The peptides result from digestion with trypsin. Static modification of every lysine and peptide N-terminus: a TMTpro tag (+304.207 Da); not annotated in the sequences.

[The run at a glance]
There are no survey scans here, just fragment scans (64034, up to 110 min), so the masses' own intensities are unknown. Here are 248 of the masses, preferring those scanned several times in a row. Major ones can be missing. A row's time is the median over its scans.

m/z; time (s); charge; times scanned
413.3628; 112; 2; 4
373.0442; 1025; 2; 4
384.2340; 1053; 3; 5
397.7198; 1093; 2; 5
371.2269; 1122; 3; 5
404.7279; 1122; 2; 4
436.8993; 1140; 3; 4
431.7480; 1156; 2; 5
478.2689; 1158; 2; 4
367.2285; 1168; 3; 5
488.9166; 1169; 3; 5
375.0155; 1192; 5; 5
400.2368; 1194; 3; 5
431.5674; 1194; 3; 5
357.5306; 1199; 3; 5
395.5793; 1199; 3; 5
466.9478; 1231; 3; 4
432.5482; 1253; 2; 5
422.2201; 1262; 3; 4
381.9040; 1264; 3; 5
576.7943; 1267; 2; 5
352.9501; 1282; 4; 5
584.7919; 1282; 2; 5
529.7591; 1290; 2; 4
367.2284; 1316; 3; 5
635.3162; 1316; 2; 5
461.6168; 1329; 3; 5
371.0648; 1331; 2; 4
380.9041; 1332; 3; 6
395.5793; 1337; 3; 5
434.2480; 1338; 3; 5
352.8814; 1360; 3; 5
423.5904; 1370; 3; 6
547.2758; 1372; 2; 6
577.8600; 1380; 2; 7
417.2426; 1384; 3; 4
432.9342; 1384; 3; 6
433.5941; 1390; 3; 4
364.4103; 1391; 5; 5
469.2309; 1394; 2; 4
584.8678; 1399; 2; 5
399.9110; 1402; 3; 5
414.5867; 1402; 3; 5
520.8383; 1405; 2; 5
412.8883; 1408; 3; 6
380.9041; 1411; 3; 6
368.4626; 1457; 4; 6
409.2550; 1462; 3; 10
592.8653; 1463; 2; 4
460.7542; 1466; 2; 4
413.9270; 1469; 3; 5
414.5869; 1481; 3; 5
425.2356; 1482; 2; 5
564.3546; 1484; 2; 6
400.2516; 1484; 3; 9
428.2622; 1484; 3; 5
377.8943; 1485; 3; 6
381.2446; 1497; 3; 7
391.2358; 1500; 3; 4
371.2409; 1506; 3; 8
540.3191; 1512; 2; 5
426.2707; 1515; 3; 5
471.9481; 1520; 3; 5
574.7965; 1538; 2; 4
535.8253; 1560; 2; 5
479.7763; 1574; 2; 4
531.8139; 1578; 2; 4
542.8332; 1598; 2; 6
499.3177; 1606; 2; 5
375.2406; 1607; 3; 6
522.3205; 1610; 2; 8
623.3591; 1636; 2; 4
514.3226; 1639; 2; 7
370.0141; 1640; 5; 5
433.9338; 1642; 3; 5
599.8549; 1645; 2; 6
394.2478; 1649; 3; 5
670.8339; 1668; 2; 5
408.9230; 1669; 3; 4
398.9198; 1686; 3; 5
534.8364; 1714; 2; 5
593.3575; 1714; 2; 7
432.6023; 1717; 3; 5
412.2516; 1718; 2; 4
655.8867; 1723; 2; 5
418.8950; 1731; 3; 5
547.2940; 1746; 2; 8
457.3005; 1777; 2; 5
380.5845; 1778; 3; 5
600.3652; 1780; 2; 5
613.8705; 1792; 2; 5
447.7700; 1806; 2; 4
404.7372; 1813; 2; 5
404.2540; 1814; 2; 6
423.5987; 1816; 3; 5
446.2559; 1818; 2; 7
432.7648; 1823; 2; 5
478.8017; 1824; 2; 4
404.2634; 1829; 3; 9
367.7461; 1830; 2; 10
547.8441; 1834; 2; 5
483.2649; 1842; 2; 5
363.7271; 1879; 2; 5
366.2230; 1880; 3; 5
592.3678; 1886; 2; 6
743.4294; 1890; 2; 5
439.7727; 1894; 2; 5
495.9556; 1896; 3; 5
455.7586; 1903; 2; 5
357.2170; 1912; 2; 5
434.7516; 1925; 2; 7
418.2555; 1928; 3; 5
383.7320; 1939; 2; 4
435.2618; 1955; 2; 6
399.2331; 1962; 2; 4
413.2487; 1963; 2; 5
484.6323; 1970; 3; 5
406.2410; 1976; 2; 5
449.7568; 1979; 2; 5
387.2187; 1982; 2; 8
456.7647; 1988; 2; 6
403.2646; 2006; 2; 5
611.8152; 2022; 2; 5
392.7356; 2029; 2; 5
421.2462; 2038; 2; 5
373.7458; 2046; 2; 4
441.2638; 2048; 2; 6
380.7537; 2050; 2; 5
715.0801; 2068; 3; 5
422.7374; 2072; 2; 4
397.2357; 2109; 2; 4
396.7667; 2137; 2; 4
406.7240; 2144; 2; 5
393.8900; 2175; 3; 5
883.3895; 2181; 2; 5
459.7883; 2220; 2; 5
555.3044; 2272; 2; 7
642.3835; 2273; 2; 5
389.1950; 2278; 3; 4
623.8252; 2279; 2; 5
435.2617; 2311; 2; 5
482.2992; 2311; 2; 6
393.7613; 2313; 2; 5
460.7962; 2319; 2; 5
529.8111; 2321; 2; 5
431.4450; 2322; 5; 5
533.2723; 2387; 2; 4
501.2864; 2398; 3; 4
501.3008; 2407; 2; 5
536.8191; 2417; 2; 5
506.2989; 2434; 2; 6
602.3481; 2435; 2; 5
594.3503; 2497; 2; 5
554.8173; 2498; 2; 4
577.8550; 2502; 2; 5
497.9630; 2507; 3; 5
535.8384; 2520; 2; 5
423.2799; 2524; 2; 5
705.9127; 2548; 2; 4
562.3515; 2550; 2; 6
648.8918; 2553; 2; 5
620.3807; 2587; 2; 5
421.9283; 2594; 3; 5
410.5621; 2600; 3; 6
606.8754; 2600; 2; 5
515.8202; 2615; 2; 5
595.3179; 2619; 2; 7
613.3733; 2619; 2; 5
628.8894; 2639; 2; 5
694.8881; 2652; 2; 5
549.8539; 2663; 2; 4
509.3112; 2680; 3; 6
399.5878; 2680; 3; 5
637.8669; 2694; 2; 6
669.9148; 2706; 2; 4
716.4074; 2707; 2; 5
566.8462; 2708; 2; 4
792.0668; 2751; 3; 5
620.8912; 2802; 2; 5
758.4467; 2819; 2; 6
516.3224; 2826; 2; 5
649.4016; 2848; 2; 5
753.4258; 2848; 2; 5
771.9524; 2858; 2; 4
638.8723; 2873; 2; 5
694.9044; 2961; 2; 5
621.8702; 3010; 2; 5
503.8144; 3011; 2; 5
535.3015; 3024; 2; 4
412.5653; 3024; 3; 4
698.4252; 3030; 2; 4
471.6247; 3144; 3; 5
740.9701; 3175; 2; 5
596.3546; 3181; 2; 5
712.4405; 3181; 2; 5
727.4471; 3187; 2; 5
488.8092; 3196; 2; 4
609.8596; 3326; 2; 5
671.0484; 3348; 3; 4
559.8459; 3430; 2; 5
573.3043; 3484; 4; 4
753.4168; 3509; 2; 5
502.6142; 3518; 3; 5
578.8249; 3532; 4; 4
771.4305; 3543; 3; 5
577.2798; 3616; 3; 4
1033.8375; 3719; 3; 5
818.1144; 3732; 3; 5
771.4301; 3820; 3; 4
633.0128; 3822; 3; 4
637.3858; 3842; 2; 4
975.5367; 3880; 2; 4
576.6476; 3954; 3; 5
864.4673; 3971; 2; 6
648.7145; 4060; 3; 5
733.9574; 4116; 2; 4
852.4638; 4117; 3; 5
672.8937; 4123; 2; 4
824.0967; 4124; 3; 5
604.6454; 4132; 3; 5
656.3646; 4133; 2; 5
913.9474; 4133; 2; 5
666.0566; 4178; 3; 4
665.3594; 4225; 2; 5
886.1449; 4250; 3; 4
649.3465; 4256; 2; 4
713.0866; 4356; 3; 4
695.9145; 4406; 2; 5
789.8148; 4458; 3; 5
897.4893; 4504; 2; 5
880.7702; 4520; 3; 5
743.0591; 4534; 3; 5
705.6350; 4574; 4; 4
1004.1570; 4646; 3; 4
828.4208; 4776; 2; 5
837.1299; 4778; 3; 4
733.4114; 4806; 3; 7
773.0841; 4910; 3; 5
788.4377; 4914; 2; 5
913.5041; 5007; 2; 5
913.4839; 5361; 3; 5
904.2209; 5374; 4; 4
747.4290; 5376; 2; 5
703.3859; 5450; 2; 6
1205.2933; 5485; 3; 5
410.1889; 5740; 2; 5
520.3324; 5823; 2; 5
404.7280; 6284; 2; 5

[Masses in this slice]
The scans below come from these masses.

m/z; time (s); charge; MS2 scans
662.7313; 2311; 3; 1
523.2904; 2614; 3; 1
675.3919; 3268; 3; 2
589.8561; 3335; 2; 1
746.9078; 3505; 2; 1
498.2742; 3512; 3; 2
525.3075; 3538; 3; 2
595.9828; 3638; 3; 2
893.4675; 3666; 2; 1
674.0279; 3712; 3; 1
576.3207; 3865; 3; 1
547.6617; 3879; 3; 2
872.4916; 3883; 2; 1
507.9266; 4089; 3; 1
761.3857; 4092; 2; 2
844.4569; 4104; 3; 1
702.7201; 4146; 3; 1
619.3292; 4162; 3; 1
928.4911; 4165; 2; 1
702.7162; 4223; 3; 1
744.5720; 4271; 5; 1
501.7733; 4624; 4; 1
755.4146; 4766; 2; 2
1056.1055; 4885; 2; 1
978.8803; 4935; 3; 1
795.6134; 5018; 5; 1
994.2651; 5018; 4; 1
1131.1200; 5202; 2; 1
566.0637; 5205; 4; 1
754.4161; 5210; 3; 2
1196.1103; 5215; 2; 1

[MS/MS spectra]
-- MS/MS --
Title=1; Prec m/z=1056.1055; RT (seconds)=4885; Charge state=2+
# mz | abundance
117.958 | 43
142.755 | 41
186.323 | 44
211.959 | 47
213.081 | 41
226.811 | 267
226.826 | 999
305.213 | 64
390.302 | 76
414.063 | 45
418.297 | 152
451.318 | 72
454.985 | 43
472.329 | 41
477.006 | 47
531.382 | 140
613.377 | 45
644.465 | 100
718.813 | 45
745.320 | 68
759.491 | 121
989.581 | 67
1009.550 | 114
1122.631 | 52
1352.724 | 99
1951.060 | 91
Peak annotations: 451.32 -> y1 | 1009.55 -> y6 | 1122.63 -> y7 | 1352.72 -> y9 | 418.30 -> b1 | 531.38 -> b2 | 644.47 -> b3 | 759.49 -> b4 | 989.58 -> b6 | 390.30 -> a1 | 305.21 -> whole tag
Interpretation: ILLDTELTAEQEK
Probability: 0.99

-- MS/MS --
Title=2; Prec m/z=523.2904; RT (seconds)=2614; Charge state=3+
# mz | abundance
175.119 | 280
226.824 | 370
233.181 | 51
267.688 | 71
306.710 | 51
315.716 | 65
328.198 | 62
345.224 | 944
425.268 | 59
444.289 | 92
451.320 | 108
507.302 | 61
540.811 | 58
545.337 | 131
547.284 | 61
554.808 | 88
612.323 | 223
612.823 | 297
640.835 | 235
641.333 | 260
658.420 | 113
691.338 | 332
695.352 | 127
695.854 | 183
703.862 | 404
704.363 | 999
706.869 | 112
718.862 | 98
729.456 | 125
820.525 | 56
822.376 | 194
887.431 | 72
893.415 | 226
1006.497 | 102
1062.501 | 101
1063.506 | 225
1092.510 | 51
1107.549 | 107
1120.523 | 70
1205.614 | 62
Peak annotations: 175.12 -> y1 | 345.22 -> y3 | 547.28 -> y5 | 691.34 -> y7 | 822.38 -> y8 | 893.42 -> y9 | 1006.50 -> y10 | 1107.55 -> y11 | 554.81 -> b8 2+ | 612.32 -> b9 2+ | 640.84 -> b10 2+ | 328.20 -> y3-NH3 | 545.34 -> b2-NH3 | 658.42 -> b3-NH3 | 729.46 -> b4-NH3 | 612.82 -> b9 2+ 13C | 641.33 -> b10 2+ 13C
Interpretation: RTIAMGSSDGLR
Probability: 0.99

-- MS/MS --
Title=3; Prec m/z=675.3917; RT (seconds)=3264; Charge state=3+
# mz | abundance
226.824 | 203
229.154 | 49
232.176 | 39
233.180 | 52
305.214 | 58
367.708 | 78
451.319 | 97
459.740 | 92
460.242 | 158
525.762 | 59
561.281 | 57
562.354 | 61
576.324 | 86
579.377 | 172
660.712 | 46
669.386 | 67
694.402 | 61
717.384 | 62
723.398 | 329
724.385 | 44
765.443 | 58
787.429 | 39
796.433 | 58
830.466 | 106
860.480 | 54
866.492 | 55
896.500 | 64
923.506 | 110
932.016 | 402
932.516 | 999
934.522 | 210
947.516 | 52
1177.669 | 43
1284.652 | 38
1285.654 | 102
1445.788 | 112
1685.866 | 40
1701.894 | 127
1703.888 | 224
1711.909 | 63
Peak annotations: 451.32 -> y1 | 579.38 -> y2 | 694.40 -> y3 | 765.44 -> y4 | 866.49 -> y5 | 1177.67 -> y8 | 367.71 -> b4 2+ | 1445.79 -> b11 | 723.40 -> b11 2+ | 787.43 -> b12 2+ | 562.35 -> y2-NH3 | 717.38 -> b4-NH3 | 830.47 -> b5-NH3 | 669.39 -> precursor-H2O 3+ | 305.21 -> whole tag
Interpretation: SGERLPTLTADQK
Probability: 0.99

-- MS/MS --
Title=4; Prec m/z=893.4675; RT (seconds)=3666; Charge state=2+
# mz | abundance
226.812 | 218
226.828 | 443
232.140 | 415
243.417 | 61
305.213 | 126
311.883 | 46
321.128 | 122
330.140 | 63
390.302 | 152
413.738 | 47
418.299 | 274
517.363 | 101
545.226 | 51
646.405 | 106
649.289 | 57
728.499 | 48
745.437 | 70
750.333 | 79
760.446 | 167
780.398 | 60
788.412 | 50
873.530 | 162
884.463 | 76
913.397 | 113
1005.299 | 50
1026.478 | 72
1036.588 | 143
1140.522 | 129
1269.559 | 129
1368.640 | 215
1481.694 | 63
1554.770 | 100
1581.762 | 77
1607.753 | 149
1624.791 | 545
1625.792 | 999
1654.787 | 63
Peak annotations: 232.14 -> y2 | 649.29 -> y6 | 750.33 -> y7 | 913.40 -> y8 | 1026.48 -> y9 | 1140.52 -> y10 | 1269.56 -> y11 | 1368.64 -> y12 | 418.30 -> b1 | 517.36 -> b2 | 646.41 -> b3 | 760.45 -> b4 | 873.53 -> b5 | 1036.59 -> b6 | 1554.77 -> b11 | 330.14 -> y3-NH3 | 545.23 -> y5-NH3 | 390.30 -> a1 | 884.46 -> precursor-H2O 2+ | 305.21 -> whole tag
Interpretation: IVENIYTSNTDGR
Probability: 0.99

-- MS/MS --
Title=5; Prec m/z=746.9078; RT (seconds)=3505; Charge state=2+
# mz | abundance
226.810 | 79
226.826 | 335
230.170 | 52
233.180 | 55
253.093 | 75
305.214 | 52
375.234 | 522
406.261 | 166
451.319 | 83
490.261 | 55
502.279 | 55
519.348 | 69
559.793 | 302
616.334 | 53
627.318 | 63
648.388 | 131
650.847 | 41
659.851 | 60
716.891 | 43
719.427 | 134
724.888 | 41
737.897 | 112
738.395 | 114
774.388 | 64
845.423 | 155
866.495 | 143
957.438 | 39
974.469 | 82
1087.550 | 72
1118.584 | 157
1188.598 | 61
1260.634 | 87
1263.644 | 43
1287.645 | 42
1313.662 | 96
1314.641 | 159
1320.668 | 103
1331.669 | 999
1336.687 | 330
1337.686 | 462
Peak annotations: 375.23 -> y3 | 490.26 -> y4 | 627.32 -> y5 | 774.39 -> y6 | 845.42 -> y7 | 974.47 -> y8 | 1087.55 -> y9 | 406.26 -> b1 | 519.35 -> b2 | 648.39 -> b3 | 719.43 -> b4 | 866.50 -> b5 | 502.28 -> b6 2+ | 1118.58 -> b7 | 559.79 -> b7 2+ | 616.33 -> b8 2+ | 659.85 -> b9 2+ | 957.44 -> y8-NH3 | 650.85 -> b9-H2O 2+ | 737.90 -> precursor-H2O 2+ | 738.40 -> precursor-NH3 2+ | 253.09 -> int(HD) | 305.21 -> whole tag
Interpretation: TIEAFHDLSR
Probability: 0.99

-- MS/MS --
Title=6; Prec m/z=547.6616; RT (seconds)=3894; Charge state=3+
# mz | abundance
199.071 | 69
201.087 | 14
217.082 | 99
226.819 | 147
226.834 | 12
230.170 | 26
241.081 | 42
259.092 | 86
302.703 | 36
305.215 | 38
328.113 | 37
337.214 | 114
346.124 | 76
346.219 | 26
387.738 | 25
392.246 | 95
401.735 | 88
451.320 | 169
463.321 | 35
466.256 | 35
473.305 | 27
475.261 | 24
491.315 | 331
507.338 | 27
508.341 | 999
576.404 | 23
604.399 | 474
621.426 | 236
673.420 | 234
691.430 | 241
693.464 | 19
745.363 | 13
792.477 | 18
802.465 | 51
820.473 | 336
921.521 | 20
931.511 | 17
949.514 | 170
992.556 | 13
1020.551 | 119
Peak annotations: 451.32 -> y1 | 508.34 -> y2 | 621.43 -> y3 | 392.25 -> b1 | 491.32 -> b2 | 604.40 -> b3 | 691.43 -> b4 | 820.47 -> b5 | 949.51 -> b6 | 1020.55 -> b7 | 302.70 -> y3-NH3 2+ | 473.31 -> b2-H2O | 673.42 -> b4-H2O | 802.47 -> b5-H2O | 931.51 -> b6-H2O | 463.32 -> a2 | 576.40 -> a3 | 792.48 -> a5 | 921.52 -> a6 | 992.56 -> a7 | 199.07 -> int(SE-H2O) | 201.09 -> int(EA) | 217.08 -> int(SE) | 241.08 -> int(EE-H2O) | 259.09 -> int(EE) | 328.11 -> int(SEE-H2O) | 346.12 -> int(SEE) | 305.22 -> whole tag
Interpretation: SVLSEEALGK
Probability: 0.99

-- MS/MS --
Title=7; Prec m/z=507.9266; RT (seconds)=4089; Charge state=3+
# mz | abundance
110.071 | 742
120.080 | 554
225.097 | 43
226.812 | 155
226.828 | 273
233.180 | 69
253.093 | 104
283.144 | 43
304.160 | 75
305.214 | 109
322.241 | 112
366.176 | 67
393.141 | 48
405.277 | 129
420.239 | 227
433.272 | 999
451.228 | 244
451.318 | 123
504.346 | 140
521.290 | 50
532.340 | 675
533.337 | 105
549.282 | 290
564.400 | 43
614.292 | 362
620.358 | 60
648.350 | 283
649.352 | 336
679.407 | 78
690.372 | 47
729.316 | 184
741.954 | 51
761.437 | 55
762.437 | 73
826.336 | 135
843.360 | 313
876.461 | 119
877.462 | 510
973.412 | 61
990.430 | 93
Peak annotations: 304.16 -> y2 | 451.23 -> y3 | 614.29 -> y4 | 729.32 -> y5 | 843.36 -> y6 | 990.43 -> y7 | 433.27 -> b1 | 532.34 -> b2 | 679.41 -> b3 | 826.34 -> y6-NH3 | 405.28 -> a1 | 504.35 -> a2 | 393.14 -> int(NDY) | 120.08 -> imm F | 305.21 -> whole tag
Interpretation: QVFNDYFER
Probability: 0.99

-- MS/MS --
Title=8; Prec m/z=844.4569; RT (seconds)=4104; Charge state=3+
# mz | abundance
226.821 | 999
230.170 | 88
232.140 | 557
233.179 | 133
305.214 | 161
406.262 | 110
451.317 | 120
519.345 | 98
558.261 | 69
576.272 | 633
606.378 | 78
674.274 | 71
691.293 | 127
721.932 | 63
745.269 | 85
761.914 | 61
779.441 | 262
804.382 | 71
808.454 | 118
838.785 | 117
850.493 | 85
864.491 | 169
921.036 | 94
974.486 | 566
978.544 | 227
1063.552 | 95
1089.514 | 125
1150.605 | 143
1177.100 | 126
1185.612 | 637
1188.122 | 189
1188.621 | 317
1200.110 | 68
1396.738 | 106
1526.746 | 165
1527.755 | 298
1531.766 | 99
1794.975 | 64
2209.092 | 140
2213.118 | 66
Peak annotations: 232.14 -> y2 | 576.27 -> y5 | 691.29 -> y6 | 804.38 -> y7 | 974.49 -> y9 | 1089.51 -> y10 | 1063.55 -> y16 2+ | 406.26 -> b1 | 519.35 -> b2 | 606.38 -> b3 | 721.93 -> b7 2+ | 779.44 -> b8 2+ | 864.49 -> b10 2+ | 921.04 -> b11 2+ | 978.54 -> b12 2+ | 1150.61 -> b15 2+ | 558.26 -> y5-H2O | 674.27 -> y6-NH3 | 838.79 -> precursor-NH3 3+ | 305.21 -> whole tag
Interpretation: TLSQFEKDGLIDQTDGR
Probability: 0.99

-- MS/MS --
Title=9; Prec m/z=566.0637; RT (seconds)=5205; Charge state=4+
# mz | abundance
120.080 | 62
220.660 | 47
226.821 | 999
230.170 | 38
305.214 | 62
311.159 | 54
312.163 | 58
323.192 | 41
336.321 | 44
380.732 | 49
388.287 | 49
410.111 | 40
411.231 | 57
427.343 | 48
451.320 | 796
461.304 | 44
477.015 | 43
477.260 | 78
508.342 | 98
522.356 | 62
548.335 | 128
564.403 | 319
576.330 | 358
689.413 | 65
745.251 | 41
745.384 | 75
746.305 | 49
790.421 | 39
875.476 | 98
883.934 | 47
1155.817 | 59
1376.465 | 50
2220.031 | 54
Peak annotations: 451.32 -> y1 | 564.40 -> y2 | 477.26 -> b2 | 576.33 -> b3 | 689.41 -> b4 | 875.48 -> b6 | 548.34 -> a3 | 120.08 -> imm F | 305.21 -> whole tag
Interpretation: DGVIADFEVTQSMLK
Probability: 0.90

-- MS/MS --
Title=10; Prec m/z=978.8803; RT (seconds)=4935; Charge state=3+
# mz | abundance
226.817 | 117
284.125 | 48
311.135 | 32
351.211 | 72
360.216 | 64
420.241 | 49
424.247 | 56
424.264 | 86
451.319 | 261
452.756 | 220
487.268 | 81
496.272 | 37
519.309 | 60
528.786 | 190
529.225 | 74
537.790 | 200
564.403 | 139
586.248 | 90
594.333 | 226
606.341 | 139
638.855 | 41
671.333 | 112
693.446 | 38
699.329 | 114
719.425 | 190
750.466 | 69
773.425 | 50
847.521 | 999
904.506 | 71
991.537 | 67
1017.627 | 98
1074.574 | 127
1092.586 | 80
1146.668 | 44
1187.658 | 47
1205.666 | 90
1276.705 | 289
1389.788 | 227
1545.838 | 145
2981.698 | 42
Peak annotations: 451.32 -> y1 | 564.40 -> y2 | 693.45 -> y3 | 750.47 -> y4 | 847.52 -> y5 | 424.26 -> y5 2+ | 1017.63 -> y7 | 1146.67 -> y8 | 1545.84 -> y13 | 773.43 -> y13 2+ | 420.24 -> b1 | 519.31 -> b2 | 606.34 -> b3 | 719.43 -> b4 | 904.51 -> b6 | 991.54 -> b7 | 1092.59 -> b8 | 1205.67 -> b9 | 1276.71 -> b10 | 1389.79 -> b11 | 1074.57 -> b8-H2O | 1187.66 -> b9-H2O | 284.13 -> int(PGE) | 529.23 -> int(PGSSAE)
Interpretation: DVSLQGSTLALPGSSAEGLPGEIK
Probability: 0.99

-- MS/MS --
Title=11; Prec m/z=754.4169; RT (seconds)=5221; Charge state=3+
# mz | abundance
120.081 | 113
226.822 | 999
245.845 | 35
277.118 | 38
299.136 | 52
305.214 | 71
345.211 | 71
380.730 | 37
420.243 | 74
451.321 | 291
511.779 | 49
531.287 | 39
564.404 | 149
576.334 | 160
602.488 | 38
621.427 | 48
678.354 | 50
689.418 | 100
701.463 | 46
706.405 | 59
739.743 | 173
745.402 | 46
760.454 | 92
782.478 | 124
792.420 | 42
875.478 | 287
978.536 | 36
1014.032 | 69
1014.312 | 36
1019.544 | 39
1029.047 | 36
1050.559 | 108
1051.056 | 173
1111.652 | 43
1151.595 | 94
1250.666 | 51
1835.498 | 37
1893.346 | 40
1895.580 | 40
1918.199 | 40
The same neutral mass as scan 9, at another charge and at about the same time. The peaks in common include that scan's b3, b4, b6, y1 and y2.
Peak annotations: 451.32 -> y1 | 564.40 -> y2 | 782.48 -> y4 | 420.24 -> b1 | 576.33 -> b3 | 689.42 -> b4 | 760.45 -> b5 | 875.48 -> b6 | 1151.60 -> b8 | 1250.67 -> b9 | 120.08 -> imm F | 305.21 -> whole tag
Interpretation: DGVIADFEVTQSMLK
Probability: 0.99

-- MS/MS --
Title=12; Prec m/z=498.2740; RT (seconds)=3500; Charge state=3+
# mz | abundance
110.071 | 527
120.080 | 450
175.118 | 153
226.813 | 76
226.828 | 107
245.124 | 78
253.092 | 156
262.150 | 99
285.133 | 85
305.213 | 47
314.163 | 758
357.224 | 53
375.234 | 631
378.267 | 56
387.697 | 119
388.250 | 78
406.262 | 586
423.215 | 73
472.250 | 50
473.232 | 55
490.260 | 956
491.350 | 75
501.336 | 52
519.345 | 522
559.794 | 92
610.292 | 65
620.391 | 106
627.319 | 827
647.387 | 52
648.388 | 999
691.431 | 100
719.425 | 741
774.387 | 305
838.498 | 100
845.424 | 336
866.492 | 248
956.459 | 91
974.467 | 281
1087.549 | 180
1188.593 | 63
Same neutral mass as scan 5, in a different charge state and at about the same time. Shared peaks include that scan's b7 2+, y3, y4, y5, y6, y7, y8 and y9.
Peak annotations: 175.12 -> y1 | 262.15 -> y2 | 375.23 -> y3 | 490.26 -> y4 | 627.32 -> y5 | 314.16 -> y5 2+ | 774.39 -> y6 | 387.70 -> y6 2+ | 845.42 -> y7 | 423.22 -> y7 2+ | 974.47 -> y8 | 1087.55 -> y9 | 406.26 -> b1 | 519.35 -> b2 | 648.39 -> b3 | 719.43 -> b4 | 866.49 -> b5 | 559.79 -> b7 2+ | 245.12 -> y2-NH3 | 357.22 -> y3-H2O | 472.25 -> y4-H2O | 473.23 -> y4-NH3 | 610.29 -> y5-NH3 | 956.46 -> y8-H2O | 501.34 -> b2-H2O | 378.27 -> a1 | 491.35 -> a2 | 620.39 -> a3 | 691.43 -> a4 | 838.50 -> a5 | 253.09 -> int(HD) | 285.13 -> int(FH) | 110.07 -> imm H | 120.08 -> imm F | 305.21 -> whole tag
Interpretation: TIEAFHDLSR
Probability: 0.99

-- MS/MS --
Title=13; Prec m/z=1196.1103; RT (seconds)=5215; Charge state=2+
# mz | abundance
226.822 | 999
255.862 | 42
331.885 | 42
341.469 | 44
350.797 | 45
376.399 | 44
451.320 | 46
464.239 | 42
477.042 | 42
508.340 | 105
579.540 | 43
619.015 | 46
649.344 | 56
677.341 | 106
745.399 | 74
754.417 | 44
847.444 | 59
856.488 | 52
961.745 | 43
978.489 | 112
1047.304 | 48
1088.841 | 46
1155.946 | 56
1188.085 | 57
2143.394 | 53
Peak annotations: 451.32 -> y1 | 508.34 -> y2 | 856.49 -> y5 | 677.34 -> b3 | 847.44 -> b5 | 978.49 -> b6 | 649.34 -> a3
Interpretation: ENELGMWEELNSFGK
Probability: 0.90

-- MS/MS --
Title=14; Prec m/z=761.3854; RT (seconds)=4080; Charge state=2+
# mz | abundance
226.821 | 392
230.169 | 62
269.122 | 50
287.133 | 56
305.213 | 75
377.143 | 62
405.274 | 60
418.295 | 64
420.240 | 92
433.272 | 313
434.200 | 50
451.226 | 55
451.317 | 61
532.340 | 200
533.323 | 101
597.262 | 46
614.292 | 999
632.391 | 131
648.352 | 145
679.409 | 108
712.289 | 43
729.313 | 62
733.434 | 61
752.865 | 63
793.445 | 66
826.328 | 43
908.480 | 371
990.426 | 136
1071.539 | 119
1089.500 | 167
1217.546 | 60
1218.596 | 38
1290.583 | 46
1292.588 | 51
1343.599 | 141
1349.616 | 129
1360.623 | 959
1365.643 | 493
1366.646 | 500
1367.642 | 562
The same neutral mass as scan 7, at another charge and at about the same time. Recurring here: scan 7's b1, b2, b3, y3, y4, y5 and y7.
Peak annotations: 451.23 -> y3 | 614.29 -> y4 | 729.31 -> y5 | 990.43 -> y7 | 1089.50 -> y8 | 433.27 -> b1 | 532.34 -> b2 | 679.41 -> b3 | 793.45 -> b4 | 908.48 -> b5 | 1071.54 -> b6 | 1218.60 -> b7 | 287.13 -> y2-NH3 | 434.20 -> y3-NH3 | 597.26 -> y4-NH3 | 712.29 -> y5-NH3 | 826.33 -> y6-NH3 | 405.27 -> a1 | 752.87 -> precursor-NH3 2+ | 377.14 -> int(FND) | 305.21 -> whole tag
Interpretation: QVFNDYFER
Probability: 0.99

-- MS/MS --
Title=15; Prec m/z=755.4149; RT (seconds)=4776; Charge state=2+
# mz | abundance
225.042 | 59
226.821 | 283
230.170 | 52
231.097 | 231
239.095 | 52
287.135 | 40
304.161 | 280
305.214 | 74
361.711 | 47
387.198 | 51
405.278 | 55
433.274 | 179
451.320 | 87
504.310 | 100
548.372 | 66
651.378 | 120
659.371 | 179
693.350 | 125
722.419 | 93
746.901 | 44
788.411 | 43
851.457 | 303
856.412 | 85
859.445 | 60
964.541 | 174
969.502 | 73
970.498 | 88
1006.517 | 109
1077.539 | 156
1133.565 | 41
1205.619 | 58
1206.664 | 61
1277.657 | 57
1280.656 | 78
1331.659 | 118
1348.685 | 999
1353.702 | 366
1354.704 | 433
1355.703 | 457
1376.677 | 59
Peak annotations: 304.16 -> y2 | 659.37 -> y5 | 788.41 -> y6 | 859.45 -> y7 | 1006.52 -> y8 | 433.27 -> b1 | 504.31 -> b2 | 651.38 -> b3 | 722.42 -> b4 | 851.46 -> b5 | 964.54 -> b6 | 1206.66 -> b8 | 287.14 -> y2-NH3 | 405.28 -> a1 | 746.90 -> precursor-NH3 2+ | 305.21 -> whole tag
Interpretation: QAFAELLEER
Probability: 0.99

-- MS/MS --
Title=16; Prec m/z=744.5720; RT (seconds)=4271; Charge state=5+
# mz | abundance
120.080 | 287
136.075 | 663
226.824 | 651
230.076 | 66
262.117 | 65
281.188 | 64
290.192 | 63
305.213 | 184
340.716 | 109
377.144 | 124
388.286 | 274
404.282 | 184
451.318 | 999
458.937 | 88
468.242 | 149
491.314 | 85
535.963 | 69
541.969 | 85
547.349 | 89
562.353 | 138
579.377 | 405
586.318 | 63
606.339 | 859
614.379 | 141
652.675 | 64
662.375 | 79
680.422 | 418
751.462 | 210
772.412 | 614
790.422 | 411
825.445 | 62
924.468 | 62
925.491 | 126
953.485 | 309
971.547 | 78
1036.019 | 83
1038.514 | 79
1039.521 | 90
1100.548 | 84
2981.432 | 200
Peak annotations: 451.32 -> y1 | 579.38 -> y2 | 290.19 -> y2 2+ | 680.42 -> y3 | 340.72 -> y3 2+ | 751.46 -> y4 | 971.55 -> y6 | 404.28 -> b1 | 491.31 -> b2 | 606.34 -> b3 | 790.42 -> b5 | 953.49 -> b6 | 1100.55 -> b7 | 562.35 -> y2-NH3 | 772.41 -> b5-H2O | 925.49 -> a6 | 230.08 -> int(ND) | 262.12 -> int(FN) | 377.14 -> int(FND) | 547.35 -> int(NK) | 662.38 -> int(DNK) | 825.45 -> int(DNKY) | 120.08 -> imm F | 136.08 -> imm Y | 305.21 -> whole tag
Interpretation: VSDPSYFNDFDNKYGSSTDGYATQK
Probability: 0.90

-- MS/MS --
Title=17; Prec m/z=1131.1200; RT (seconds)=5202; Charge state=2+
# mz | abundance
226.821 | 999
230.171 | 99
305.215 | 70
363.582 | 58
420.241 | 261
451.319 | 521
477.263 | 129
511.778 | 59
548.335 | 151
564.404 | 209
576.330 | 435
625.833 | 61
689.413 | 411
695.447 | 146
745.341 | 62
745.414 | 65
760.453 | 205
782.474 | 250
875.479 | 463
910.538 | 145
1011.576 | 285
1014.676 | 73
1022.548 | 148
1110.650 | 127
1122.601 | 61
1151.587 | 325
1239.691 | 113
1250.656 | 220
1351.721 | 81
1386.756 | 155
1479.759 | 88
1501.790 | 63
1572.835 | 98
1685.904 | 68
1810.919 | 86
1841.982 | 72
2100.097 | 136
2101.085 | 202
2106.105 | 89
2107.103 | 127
Same neutral mass as scan 9, at another charge and at about the same time. The peaks in common include that scan's b2, b3, b4, b6, y1 and y2.
Peak annotations: 451.32 -> y1 | 564.40 -> y2 | 695.45 -> y3 | 782.47 -> y4 | 910.54 -> y5 | 1011.58 -> y6 | 1110.65 -> y7 | 1239.69 -> y8 | 1386.76 -> y9 | 1501.79 -> y10 | 1572.84 -> y11 | 1685.90 -> y12 | 1841.98 -> y14 | 420.24 -> b1 | 477.26 -> b2 | 576.33 -> b3 | 689.41 -> b4 | 760.45 -> b5 | 875.48 -> b6 | 1022.55 -> b7 | 1151.59 -> b8 | 1250.66 -> b9 | 1479.76 -> b11 | 1810.92 -> b14 | 548.34 -> a3 | 1122.60 -> precursor-NH3 2+ | 305.22 -> whole tag
Interpretation: DGVIADFEVTQSMLK
Probability: 0.99

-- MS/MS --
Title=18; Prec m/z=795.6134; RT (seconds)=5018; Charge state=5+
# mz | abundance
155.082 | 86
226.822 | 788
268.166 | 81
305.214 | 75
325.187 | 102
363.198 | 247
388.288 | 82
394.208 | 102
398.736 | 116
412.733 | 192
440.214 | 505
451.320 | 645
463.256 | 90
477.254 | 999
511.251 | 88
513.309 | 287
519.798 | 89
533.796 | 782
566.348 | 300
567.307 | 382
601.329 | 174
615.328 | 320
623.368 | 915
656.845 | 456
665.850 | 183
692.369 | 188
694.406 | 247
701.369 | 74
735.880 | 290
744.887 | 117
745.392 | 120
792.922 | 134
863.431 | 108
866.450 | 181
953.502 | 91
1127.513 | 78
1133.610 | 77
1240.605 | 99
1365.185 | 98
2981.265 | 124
Peak annotations: 451.32 -> y1 | 566.35 -> y2 | 623.37 -> y3 | 694.41 -> y4 | 866.45 -> y6 | 1133.61 -> y9 | 567.31 -> y9 2+ | 513.31 -> b2 | 363.20 -> b4 2+ | 412.73 -> b5 2+ | 953.50 -> b6 | 477.25 -> b6 2+ | 533.80 -> b7 2+ | 615.33 -> b8 2+ | 665.85 -> b9 2+ | 701.37 -> b10 2+ | 744.89 -> b11 2+ | 656.85 -> b9-H2O 2+ | 692.37 -> b10-H2O 2+ | 735.88 -> b11-H2O 2+ | 155.08 -> int(PG) | 268.17 -> int(IPG) | 325.19 -> int(PGLG) | 440.21 -> int(PGLGD) | 511.25 -> int(PGLGDA) | 305.21 -> whole tag | 745.39 -> b11 2+ 13C
Interpretation: AHPDVELYTASIDQGLNEHGYIIPGLGDAGDK
Probability: 0.90

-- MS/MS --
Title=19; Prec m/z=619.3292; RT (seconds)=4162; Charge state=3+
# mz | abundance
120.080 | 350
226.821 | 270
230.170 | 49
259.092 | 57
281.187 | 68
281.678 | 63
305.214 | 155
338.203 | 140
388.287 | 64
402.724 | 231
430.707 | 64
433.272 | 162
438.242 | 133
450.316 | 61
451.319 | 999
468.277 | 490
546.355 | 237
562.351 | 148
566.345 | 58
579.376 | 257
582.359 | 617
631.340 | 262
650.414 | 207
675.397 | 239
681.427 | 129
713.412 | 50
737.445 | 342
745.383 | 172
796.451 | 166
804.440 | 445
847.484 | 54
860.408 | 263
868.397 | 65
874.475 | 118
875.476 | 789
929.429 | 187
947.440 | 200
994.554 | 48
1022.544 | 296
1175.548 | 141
Peak annotations: 451.32 -> y1 | 582.36 -> y2 | 681.43 -> y3 | 796.45 -> y4 | 468.28 -> b1 | 631.34 -> b2 | 745.38 -> b3 | 860.41 -> b4 | 947.44 -> b5 | 1175.55 -> b7 | 929.43 -> b5-H2O | 305.21 -> whole tag
Interpretation: YYNDSLDVMK
Probability: 0.99
Probably co-isolated: QLEEAFVSAQK, 3+, precursor 620.02. Ions: 546.36 -> b2 | 579.38 -> y2 | 650.41 -> y3 | 675.40 -> b3 | 737.45 -> y4 | 804.44 -> b4 | 875.48 -> b5 | 1022.54 -> b6

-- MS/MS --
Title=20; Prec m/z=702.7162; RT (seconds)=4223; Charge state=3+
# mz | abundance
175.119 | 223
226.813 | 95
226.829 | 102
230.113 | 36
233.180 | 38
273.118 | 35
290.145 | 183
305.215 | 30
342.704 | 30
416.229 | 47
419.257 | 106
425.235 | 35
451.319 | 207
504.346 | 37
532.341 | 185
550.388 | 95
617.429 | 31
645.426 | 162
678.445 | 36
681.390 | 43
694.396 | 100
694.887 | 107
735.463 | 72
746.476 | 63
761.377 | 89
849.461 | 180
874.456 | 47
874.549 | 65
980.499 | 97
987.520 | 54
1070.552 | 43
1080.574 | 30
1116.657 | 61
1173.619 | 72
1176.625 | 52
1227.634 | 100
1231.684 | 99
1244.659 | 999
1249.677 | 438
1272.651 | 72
Peak annotations: 451.32 -> y1 | 550.39 -> y2 | 678.45 -> y3 | 735.46 -> y4 | 419.26 -> b1 | 532.34 -> b2 | 849.46 -> b5 | 980.50 -> b6 | 504.35 -> a2 | 305.22 -> whole tag
Interpretation: NLTSQ[Deamidated]MVEYGQVK
Probability: 0.95

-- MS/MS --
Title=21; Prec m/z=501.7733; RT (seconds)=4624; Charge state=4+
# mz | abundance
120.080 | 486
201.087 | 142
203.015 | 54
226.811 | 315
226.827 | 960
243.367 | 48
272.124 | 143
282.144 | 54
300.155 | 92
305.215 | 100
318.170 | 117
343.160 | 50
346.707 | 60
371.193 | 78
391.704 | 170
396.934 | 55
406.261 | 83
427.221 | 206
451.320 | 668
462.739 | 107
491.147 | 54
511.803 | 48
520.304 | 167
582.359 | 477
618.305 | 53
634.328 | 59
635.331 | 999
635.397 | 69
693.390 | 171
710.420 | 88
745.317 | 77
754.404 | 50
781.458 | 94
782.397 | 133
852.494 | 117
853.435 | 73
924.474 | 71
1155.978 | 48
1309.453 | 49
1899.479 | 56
Peak annotations: 451.32 -> y1 | 582.36 -> y2 | 710.42 -> y3 | 781.46 -> y4 | 852.49 -> y5 | 406.26 -> b1 | 520.30 -> b2 | 635.33 -> b3 | 782.40 -> b4 | 853.44 -> b5 | 924.47 -> b6 | 693.39 -> y3-NH3 | 618.31 -> b3-NH3 | 754.40 -> a4 | 201.09 -> int(AE) | 272.12 -> int(AAE) | 282.14 -> int(AEV-H2O) | 300.16 -> int(AEV) | 371.19 -> int(AAEV) | 120.08 -> imm F | 305.22 -> whole tag
Interpretation: TNDFAAEVAAQMK
Probability: 0.99

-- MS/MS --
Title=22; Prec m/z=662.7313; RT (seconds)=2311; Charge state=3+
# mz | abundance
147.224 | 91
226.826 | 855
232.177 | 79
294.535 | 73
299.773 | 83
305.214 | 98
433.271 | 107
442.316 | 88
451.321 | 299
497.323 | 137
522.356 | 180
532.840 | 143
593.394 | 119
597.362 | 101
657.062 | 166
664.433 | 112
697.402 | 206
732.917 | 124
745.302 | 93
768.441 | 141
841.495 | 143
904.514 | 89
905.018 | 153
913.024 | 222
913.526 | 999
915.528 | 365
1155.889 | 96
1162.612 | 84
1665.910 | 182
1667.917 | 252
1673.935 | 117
Peak annotations: 451.32 -> y1 | 522.36 -> y2 | 593.39 -> y3 | 664.43 -> y4 | 433.27 -> b1 | 497.32 -> b3 2+ | 532.84 -> b4 2+ | 597.36 -> b5 2+ | 697.40 -> b7 2+ | 732.92 -> b8 2+ | 768.44 -> b9 2+ | 904.51 -> y6-H2O | 657.06 -> precursor-NH3 3+ | 305.21 -> whole tag
Interpretation: QKQAEEAAAK
Probability: 0.99

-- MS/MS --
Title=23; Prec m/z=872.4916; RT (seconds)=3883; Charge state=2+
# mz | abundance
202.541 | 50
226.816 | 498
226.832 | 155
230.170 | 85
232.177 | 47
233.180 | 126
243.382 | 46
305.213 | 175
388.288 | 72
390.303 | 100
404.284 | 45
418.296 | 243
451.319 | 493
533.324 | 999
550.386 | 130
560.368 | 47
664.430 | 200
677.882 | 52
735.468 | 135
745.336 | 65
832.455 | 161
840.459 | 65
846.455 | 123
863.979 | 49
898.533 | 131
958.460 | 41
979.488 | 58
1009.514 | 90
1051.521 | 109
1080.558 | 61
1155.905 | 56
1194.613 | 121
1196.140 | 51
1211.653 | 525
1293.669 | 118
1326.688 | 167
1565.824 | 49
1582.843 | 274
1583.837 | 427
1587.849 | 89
Peak annotations: 451.32 -> y1 | 550.39 -> y2 | 664.43 -> y3 | 735.47 -> y4 | 898.53 -> y5 | 1211.65 -> y8 | 1326.69 -> y9 | 418.30 -> b1 | 533.32 -> b2 | 846.46 -> b5 | 1009.51 -> b6 | 1080.56 -> b7 | 1194.61 -> b8 | 1293.67 -> b9 | 390.30 -> a1 | 863.98 -> precursor-NH3 2+ | 305.21 -> whole tag
Interpretation: LDPSEYANVK
Probability: 0.99

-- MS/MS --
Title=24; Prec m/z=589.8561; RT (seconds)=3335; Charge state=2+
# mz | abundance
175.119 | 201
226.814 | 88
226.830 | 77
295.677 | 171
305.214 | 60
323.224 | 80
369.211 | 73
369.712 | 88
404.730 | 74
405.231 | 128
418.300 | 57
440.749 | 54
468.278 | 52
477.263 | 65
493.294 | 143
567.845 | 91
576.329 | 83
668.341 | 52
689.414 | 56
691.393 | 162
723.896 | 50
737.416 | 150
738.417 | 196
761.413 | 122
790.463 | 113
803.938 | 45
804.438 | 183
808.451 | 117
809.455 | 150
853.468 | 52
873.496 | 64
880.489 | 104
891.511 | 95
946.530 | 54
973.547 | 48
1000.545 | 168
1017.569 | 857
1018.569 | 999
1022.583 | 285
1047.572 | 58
Peak annotations: 175.12 -> y1 | 761.41 -> y7 | 418.30 -> b1 | 691.39 -> b4 | 790.46 -> b5 | 891.51 -> b6 | 873.50 -> b6-H2O | 305.21 -> whole tag
Interpretation: IGDTVTIR
Probability: 0.90

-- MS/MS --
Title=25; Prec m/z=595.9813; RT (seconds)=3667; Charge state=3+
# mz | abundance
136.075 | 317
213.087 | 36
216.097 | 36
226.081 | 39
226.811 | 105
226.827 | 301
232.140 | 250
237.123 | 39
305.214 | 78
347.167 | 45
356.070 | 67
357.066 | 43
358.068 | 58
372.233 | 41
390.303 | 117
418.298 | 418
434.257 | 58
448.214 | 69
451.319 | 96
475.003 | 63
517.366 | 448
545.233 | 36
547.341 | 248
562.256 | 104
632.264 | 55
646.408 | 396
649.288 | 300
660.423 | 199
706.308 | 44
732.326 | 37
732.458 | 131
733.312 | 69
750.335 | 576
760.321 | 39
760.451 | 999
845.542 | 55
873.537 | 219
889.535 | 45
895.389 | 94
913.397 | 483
Same neutral mass as scan 4, at another charge and at about the same time. Shared peaks include that scan's b2, b3, b4, b5, y2, y6, y7 and y8.
Peak annotations: 232.14 -> y2 | 347.17 -> y3 | 448.21 -> y4 | 562.26 -> y5 | 649.29 -> y6 | 750.34 -> y7 | 913.40 -> y8 | 418.30 -> b1 | 517.37 -> b2 | 646.41 -> b3 | 760.45 -> b4 | 873.54 -> b5 | 216.10 -> y4-NH3 2+ | 545.23 -> y5-NH3 | 632.26 -> y6-NH3 | 732.33 -> y7-H2O | 733.31 -> y7-NH3 | 895.39 -> y8-H2O | 390.30 -> a1 | 732.46 -> a4 | 845.54 -> a5 | 136.08 -> imm Y | 305.21 -> whole tag
Interpretation: IVENIYTSNTDGR
Probability: 0.99

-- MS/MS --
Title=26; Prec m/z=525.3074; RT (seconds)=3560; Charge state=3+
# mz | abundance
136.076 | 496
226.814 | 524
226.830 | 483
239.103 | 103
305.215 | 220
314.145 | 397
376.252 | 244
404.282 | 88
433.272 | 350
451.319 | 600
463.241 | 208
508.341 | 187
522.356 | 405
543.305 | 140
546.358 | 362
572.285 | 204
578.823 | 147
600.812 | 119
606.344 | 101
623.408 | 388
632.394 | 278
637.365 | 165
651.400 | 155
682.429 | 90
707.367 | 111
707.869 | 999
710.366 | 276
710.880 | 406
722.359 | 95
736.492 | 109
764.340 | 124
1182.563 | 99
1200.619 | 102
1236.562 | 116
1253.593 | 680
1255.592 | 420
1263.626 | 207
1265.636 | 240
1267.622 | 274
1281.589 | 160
Peak annotations: no ion series assigned
Interpretation: no confident match

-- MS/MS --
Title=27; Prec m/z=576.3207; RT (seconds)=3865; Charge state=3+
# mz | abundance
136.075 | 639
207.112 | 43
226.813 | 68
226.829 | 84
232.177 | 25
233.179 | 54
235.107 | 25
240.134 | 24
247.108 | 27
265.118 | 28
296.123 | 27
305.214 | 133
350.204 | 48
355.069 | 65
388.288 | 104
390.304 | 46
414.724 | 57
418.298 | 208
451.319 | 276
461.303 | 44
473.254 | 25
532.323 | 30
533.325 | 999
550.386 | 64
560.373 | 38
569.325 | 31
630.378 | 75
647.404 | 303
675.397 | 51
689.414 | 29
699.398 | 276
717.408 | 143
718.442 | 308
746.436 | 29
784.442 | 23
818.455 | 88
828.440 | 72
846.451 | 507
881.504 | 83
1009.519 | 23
Relative to scan 23, this peptide measures about 17.03 Da lighter. Shared peaks include that scan's b1, b2, b5, b6, y1 and y2. Moved by the same mass: that scan's y3 to 647.40, y4 to 718.44, y5 to 881.50.
Peak annotations: 451.32 -> y1 | 550.39 -> y2 | 647.40 -> y3 | 718.44 -> y4 | 881.50 -> y5 | 418.30 -> b1 | 533.33 -> b2 | 630.38 -> b3 | 717.41 -> b4 | 846.45 -> b5 | 1009.52 -> b6 | 699.40 -> b4-H2O | 828.44 -> b5-H2O | 390.30 -> a1 | 689.41 -> a4 | 818.46 -> a5 | 207.11 -> int(YA-CO) | 235.11 -> int(YA) | 136.08 -> imm Y | 305.21 -> whole tag
Interpretation: LDPSEYAN[Ammonia-loss]VK
Probability: 0.75
Runners-up: another sequence or form (confidence 0.25)

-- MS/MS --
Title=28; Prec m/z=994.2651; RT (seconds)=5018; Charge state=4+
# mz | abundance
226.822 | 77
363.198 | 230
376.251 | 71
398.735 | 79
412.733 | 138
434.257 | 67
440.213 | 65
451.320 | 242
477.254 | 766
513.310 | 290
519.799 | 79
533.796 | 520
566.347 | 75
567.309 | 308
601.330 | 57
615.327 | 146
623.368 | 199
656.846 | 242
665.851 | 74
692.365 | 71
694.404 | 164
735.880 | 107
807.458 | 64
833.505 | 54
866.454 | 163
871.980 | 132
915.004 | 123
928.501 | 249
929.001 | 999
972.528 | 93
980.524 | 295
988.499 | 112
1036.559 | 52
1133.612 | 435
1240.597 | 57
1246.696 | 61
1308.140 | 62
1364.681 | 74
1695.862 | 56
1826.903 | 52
The same neutral mass as scan 18, at another charge and at about the same time. Shared peaks include scan 18's b9 2+, y1, y2, y3, y4, y6, y9 and y9 2+.
Peak annotations: 451.32 -> y1 | 566.35 -> y2 | 623.37 -> y3 | 694.40 -> y4 | 866.45 -> y6 | 1036.56 -> y8 | 1133.61 -> y9 | 567.31 -> y9 2+ | 1246.70 -> y10 | 376.25 -> b1 | 513.31 -> b2 | 363.20 -> b4 2+ | 412.73 -> b5 2+ | 477.25 -> b6 2+ | 533.80 -> b7 2+ | 615.33 -> b8 2+ | 665.85 -> b9 2+ | 1308.14 -> b21 2+ | 1364.68 -> b22 2+ | 656.85 -> b9-H2O 2+ | 692.37 -> b10-H2O 2+ | 735.88 -> b11-H2O 2+ | 1695.86 -> b30-H2O 2+ | 440.21 -> int(PGLGD)
Interpretation: AHPDVELYTASIDQGLNEHGYIIPGLGDAGDK
Probability: 0.99

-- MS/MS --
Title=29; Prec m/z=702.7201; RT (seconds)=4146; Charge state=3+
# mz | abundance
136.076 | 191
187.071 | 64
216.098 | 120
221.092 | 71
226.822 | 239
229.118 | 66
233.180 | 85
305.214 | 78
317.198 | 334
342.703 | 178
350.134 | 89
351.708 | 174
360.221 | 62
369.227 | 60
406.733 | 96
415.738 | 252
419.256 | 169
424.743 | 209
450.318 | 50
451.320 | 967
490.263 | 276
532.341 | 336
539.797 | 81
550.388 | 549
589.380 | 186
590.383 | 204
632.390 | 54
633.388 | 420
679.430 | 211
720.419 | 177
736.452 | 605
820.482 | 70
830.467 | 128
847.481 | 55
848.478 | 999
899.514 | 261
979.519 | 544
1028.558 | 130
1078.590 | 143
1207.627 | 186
Same precursor as scan 20. A modification may sit on another residue here, which would move the fragments between the two sites. The peaks in common include that scan's b1, b2, y1 and y2.
Peak annotations: 451.32 -> y1 | 550.39 -> y2 | 679.43 -> y3 | 736.45 -> y4 | 899.51 -> y5 | 1028.56 -> y6 | 419.26 -> b1 | 532.34 -> b2 | 633.39 -> b3 | 720.42 -> b4 | 848.48 -> b5 | 979.52 -> b6 | 1078.59 -> b7 | 1207.63 -> b8 | 830.47 -> b5-H2O | 820.48 -> a5 | 187.07 -> int(GQ[Deamidated]) | 216.10 -> int(SQ) | 221.09 -> int(YG) | 229.12 -> int(VE) | 350.13 -> int(EYG) | 136.08 -> imm Y | 305.21 -> whole tag
Interpretation: NLTSQMVEYGQ[Deamidated]VK
Probability: 0.99

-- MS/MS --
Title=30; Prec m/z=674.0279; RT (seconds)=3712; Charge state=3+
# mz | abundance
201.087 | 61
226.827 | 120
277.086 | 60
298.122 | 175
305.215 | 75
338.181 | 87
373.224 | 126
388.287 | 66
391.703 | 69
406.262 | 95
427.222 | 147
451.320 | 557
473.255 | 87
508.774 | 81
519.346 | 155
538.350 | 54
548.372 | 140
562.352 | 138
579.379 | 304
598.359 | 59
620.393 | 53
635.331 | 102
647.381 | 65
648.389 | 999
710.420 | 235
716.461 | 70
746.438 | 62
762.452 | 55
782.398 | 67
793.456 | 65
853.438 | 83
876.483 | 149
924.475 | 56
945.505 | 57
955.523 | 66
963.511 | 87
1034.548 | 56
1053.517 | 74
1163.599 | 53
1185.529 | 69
Relative to scan 21, this peptide measures about 16.00 Da heavier. Shared peaks include that scan's b1, b3, b4, b5, b6 and y1. Moved by the same mass: scan 21's y2 to 598.36.
Peak annotations: 451.32 -> y1 | 598.36 -> y2 | 406.26 -> b1 | 635.33 -> b3 | 782.40 -> b4 | 853.44 -> b5 | 924.48 -> b6 | 1053.52 -> b7 | 305.22 -> whole tag
Interpretation: TNDFAAEVAAQM[Oxidation]K
Probability: 0.99
Probably co-isolated: TLEPMSAEM[Oxidation]MQK, 3+, precursor 674.02. Ions: 519.35 -> b2 | 579.38 -> y2 | 648.39 -> b3 | 710.42 -> y3 | 876.48 -> b5 | 963.51 -> b6 | 1034.55 -> b7 | 1163.60 -> b8

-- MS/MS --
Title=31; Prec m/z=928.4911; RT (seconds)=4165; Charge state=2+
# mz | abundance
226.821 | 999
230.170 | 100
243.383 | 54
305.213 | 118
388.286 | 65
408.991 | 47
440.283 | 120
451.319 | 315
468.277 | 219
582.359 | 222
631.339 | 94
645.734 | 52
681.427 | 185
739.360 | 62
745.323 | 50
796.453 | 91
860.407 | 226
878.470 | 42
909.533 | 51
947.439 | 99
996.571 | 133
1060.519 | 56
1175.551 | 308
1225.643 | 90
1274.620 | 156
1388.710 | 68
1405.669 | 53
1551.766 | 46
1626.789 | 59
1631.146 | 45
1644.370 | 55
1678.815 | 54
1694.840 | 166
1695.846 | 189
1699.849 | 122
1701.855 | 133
The same neutral mass as scan 19, in a different charge state and at about the same time. Recurring here: that scan's b2, b4, b5, b7, y1, y2, y3 and y4.
Peak annotations: 451.32 -> y1 | 582.36 -> y2 | 681.43 -> y3 | 796.45 -> y4 | 909.53 -> y5 | 996.57 -> y6 | 1225.64 -> y8 | 1388.71 -> y9 | 468.28 -> b1 | 631.34 -> b2 | 860.41 -> b4 | 947.44 -> b5 | 1060.52 -> b6 | 1175.55 -> b7 | 1274.62 -> b8 | 1405.67 -> b9 | 440.28 -> a1 | 305.21 -> whole tag
Interpretation: YYNDSLDVMK
Probability: 0.99

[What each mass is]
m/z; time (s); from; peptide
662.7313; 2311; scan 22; QKQAEEAAAK
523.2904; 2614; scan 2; RTIAMGSSDGLR
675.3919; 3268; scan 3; SGERLPTLTADQK
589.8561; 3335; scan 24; IGDTVTIR
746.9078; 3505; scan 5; TIEAFHDLSR
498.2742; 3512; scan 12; TIEAFHDLSR
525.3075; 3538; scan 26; unassigned
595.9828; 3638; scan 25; IVENIYTSNTDGR
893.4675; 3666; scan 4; IVENIYTSNTDGR
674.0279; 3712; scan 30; TNDFAAEVAAQM[Oxidation]K
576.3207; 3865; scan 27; LDPSEYAN[Ammonia-loss]VK (uncertain)
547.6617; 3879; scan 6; SVLSEEALGK
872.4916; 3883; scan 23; LDPSEYANVK
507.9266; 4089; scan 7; QVFNDYFER
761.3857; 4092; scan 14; QVFNDYFER
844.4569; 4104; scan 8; TLSQFEKDGLIDQTDGR
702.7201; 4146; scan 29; NLTSQMVEYGQ[Deamidated]VK
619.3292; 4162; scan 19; YYNDSLDVMK
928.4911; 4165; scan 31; YYNDSLDVMK
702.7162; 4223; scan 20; NLTSQ[Deamidated]MVEYGQVK
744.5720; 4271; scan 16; VSDPSYFNDFDNKYGSSTDGYATQK
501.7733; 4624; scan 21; TNDFAAEVAAQMK
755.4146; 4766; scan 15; QAFAELLEER
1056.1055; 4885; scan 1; ILLDTELTAEQEK
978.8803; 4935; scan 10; DVSLQGSTLALPGSSAEGLPGEIK
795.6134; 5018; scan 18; AHPDVELYTASIDQGLNEHGYIIPGLGDAGDK
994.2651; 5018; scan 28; AHPDVELYTASIDQGLNEHGYIIPGLGDAGDK
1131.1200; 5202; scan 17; DGVIADFEVTQSMLK
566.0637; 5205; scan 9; DGVIADFEVTQSMLK
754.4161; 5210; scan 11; DGVIADFEVTQSMLK
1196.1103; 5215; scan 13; ENELGMWEELNSFGK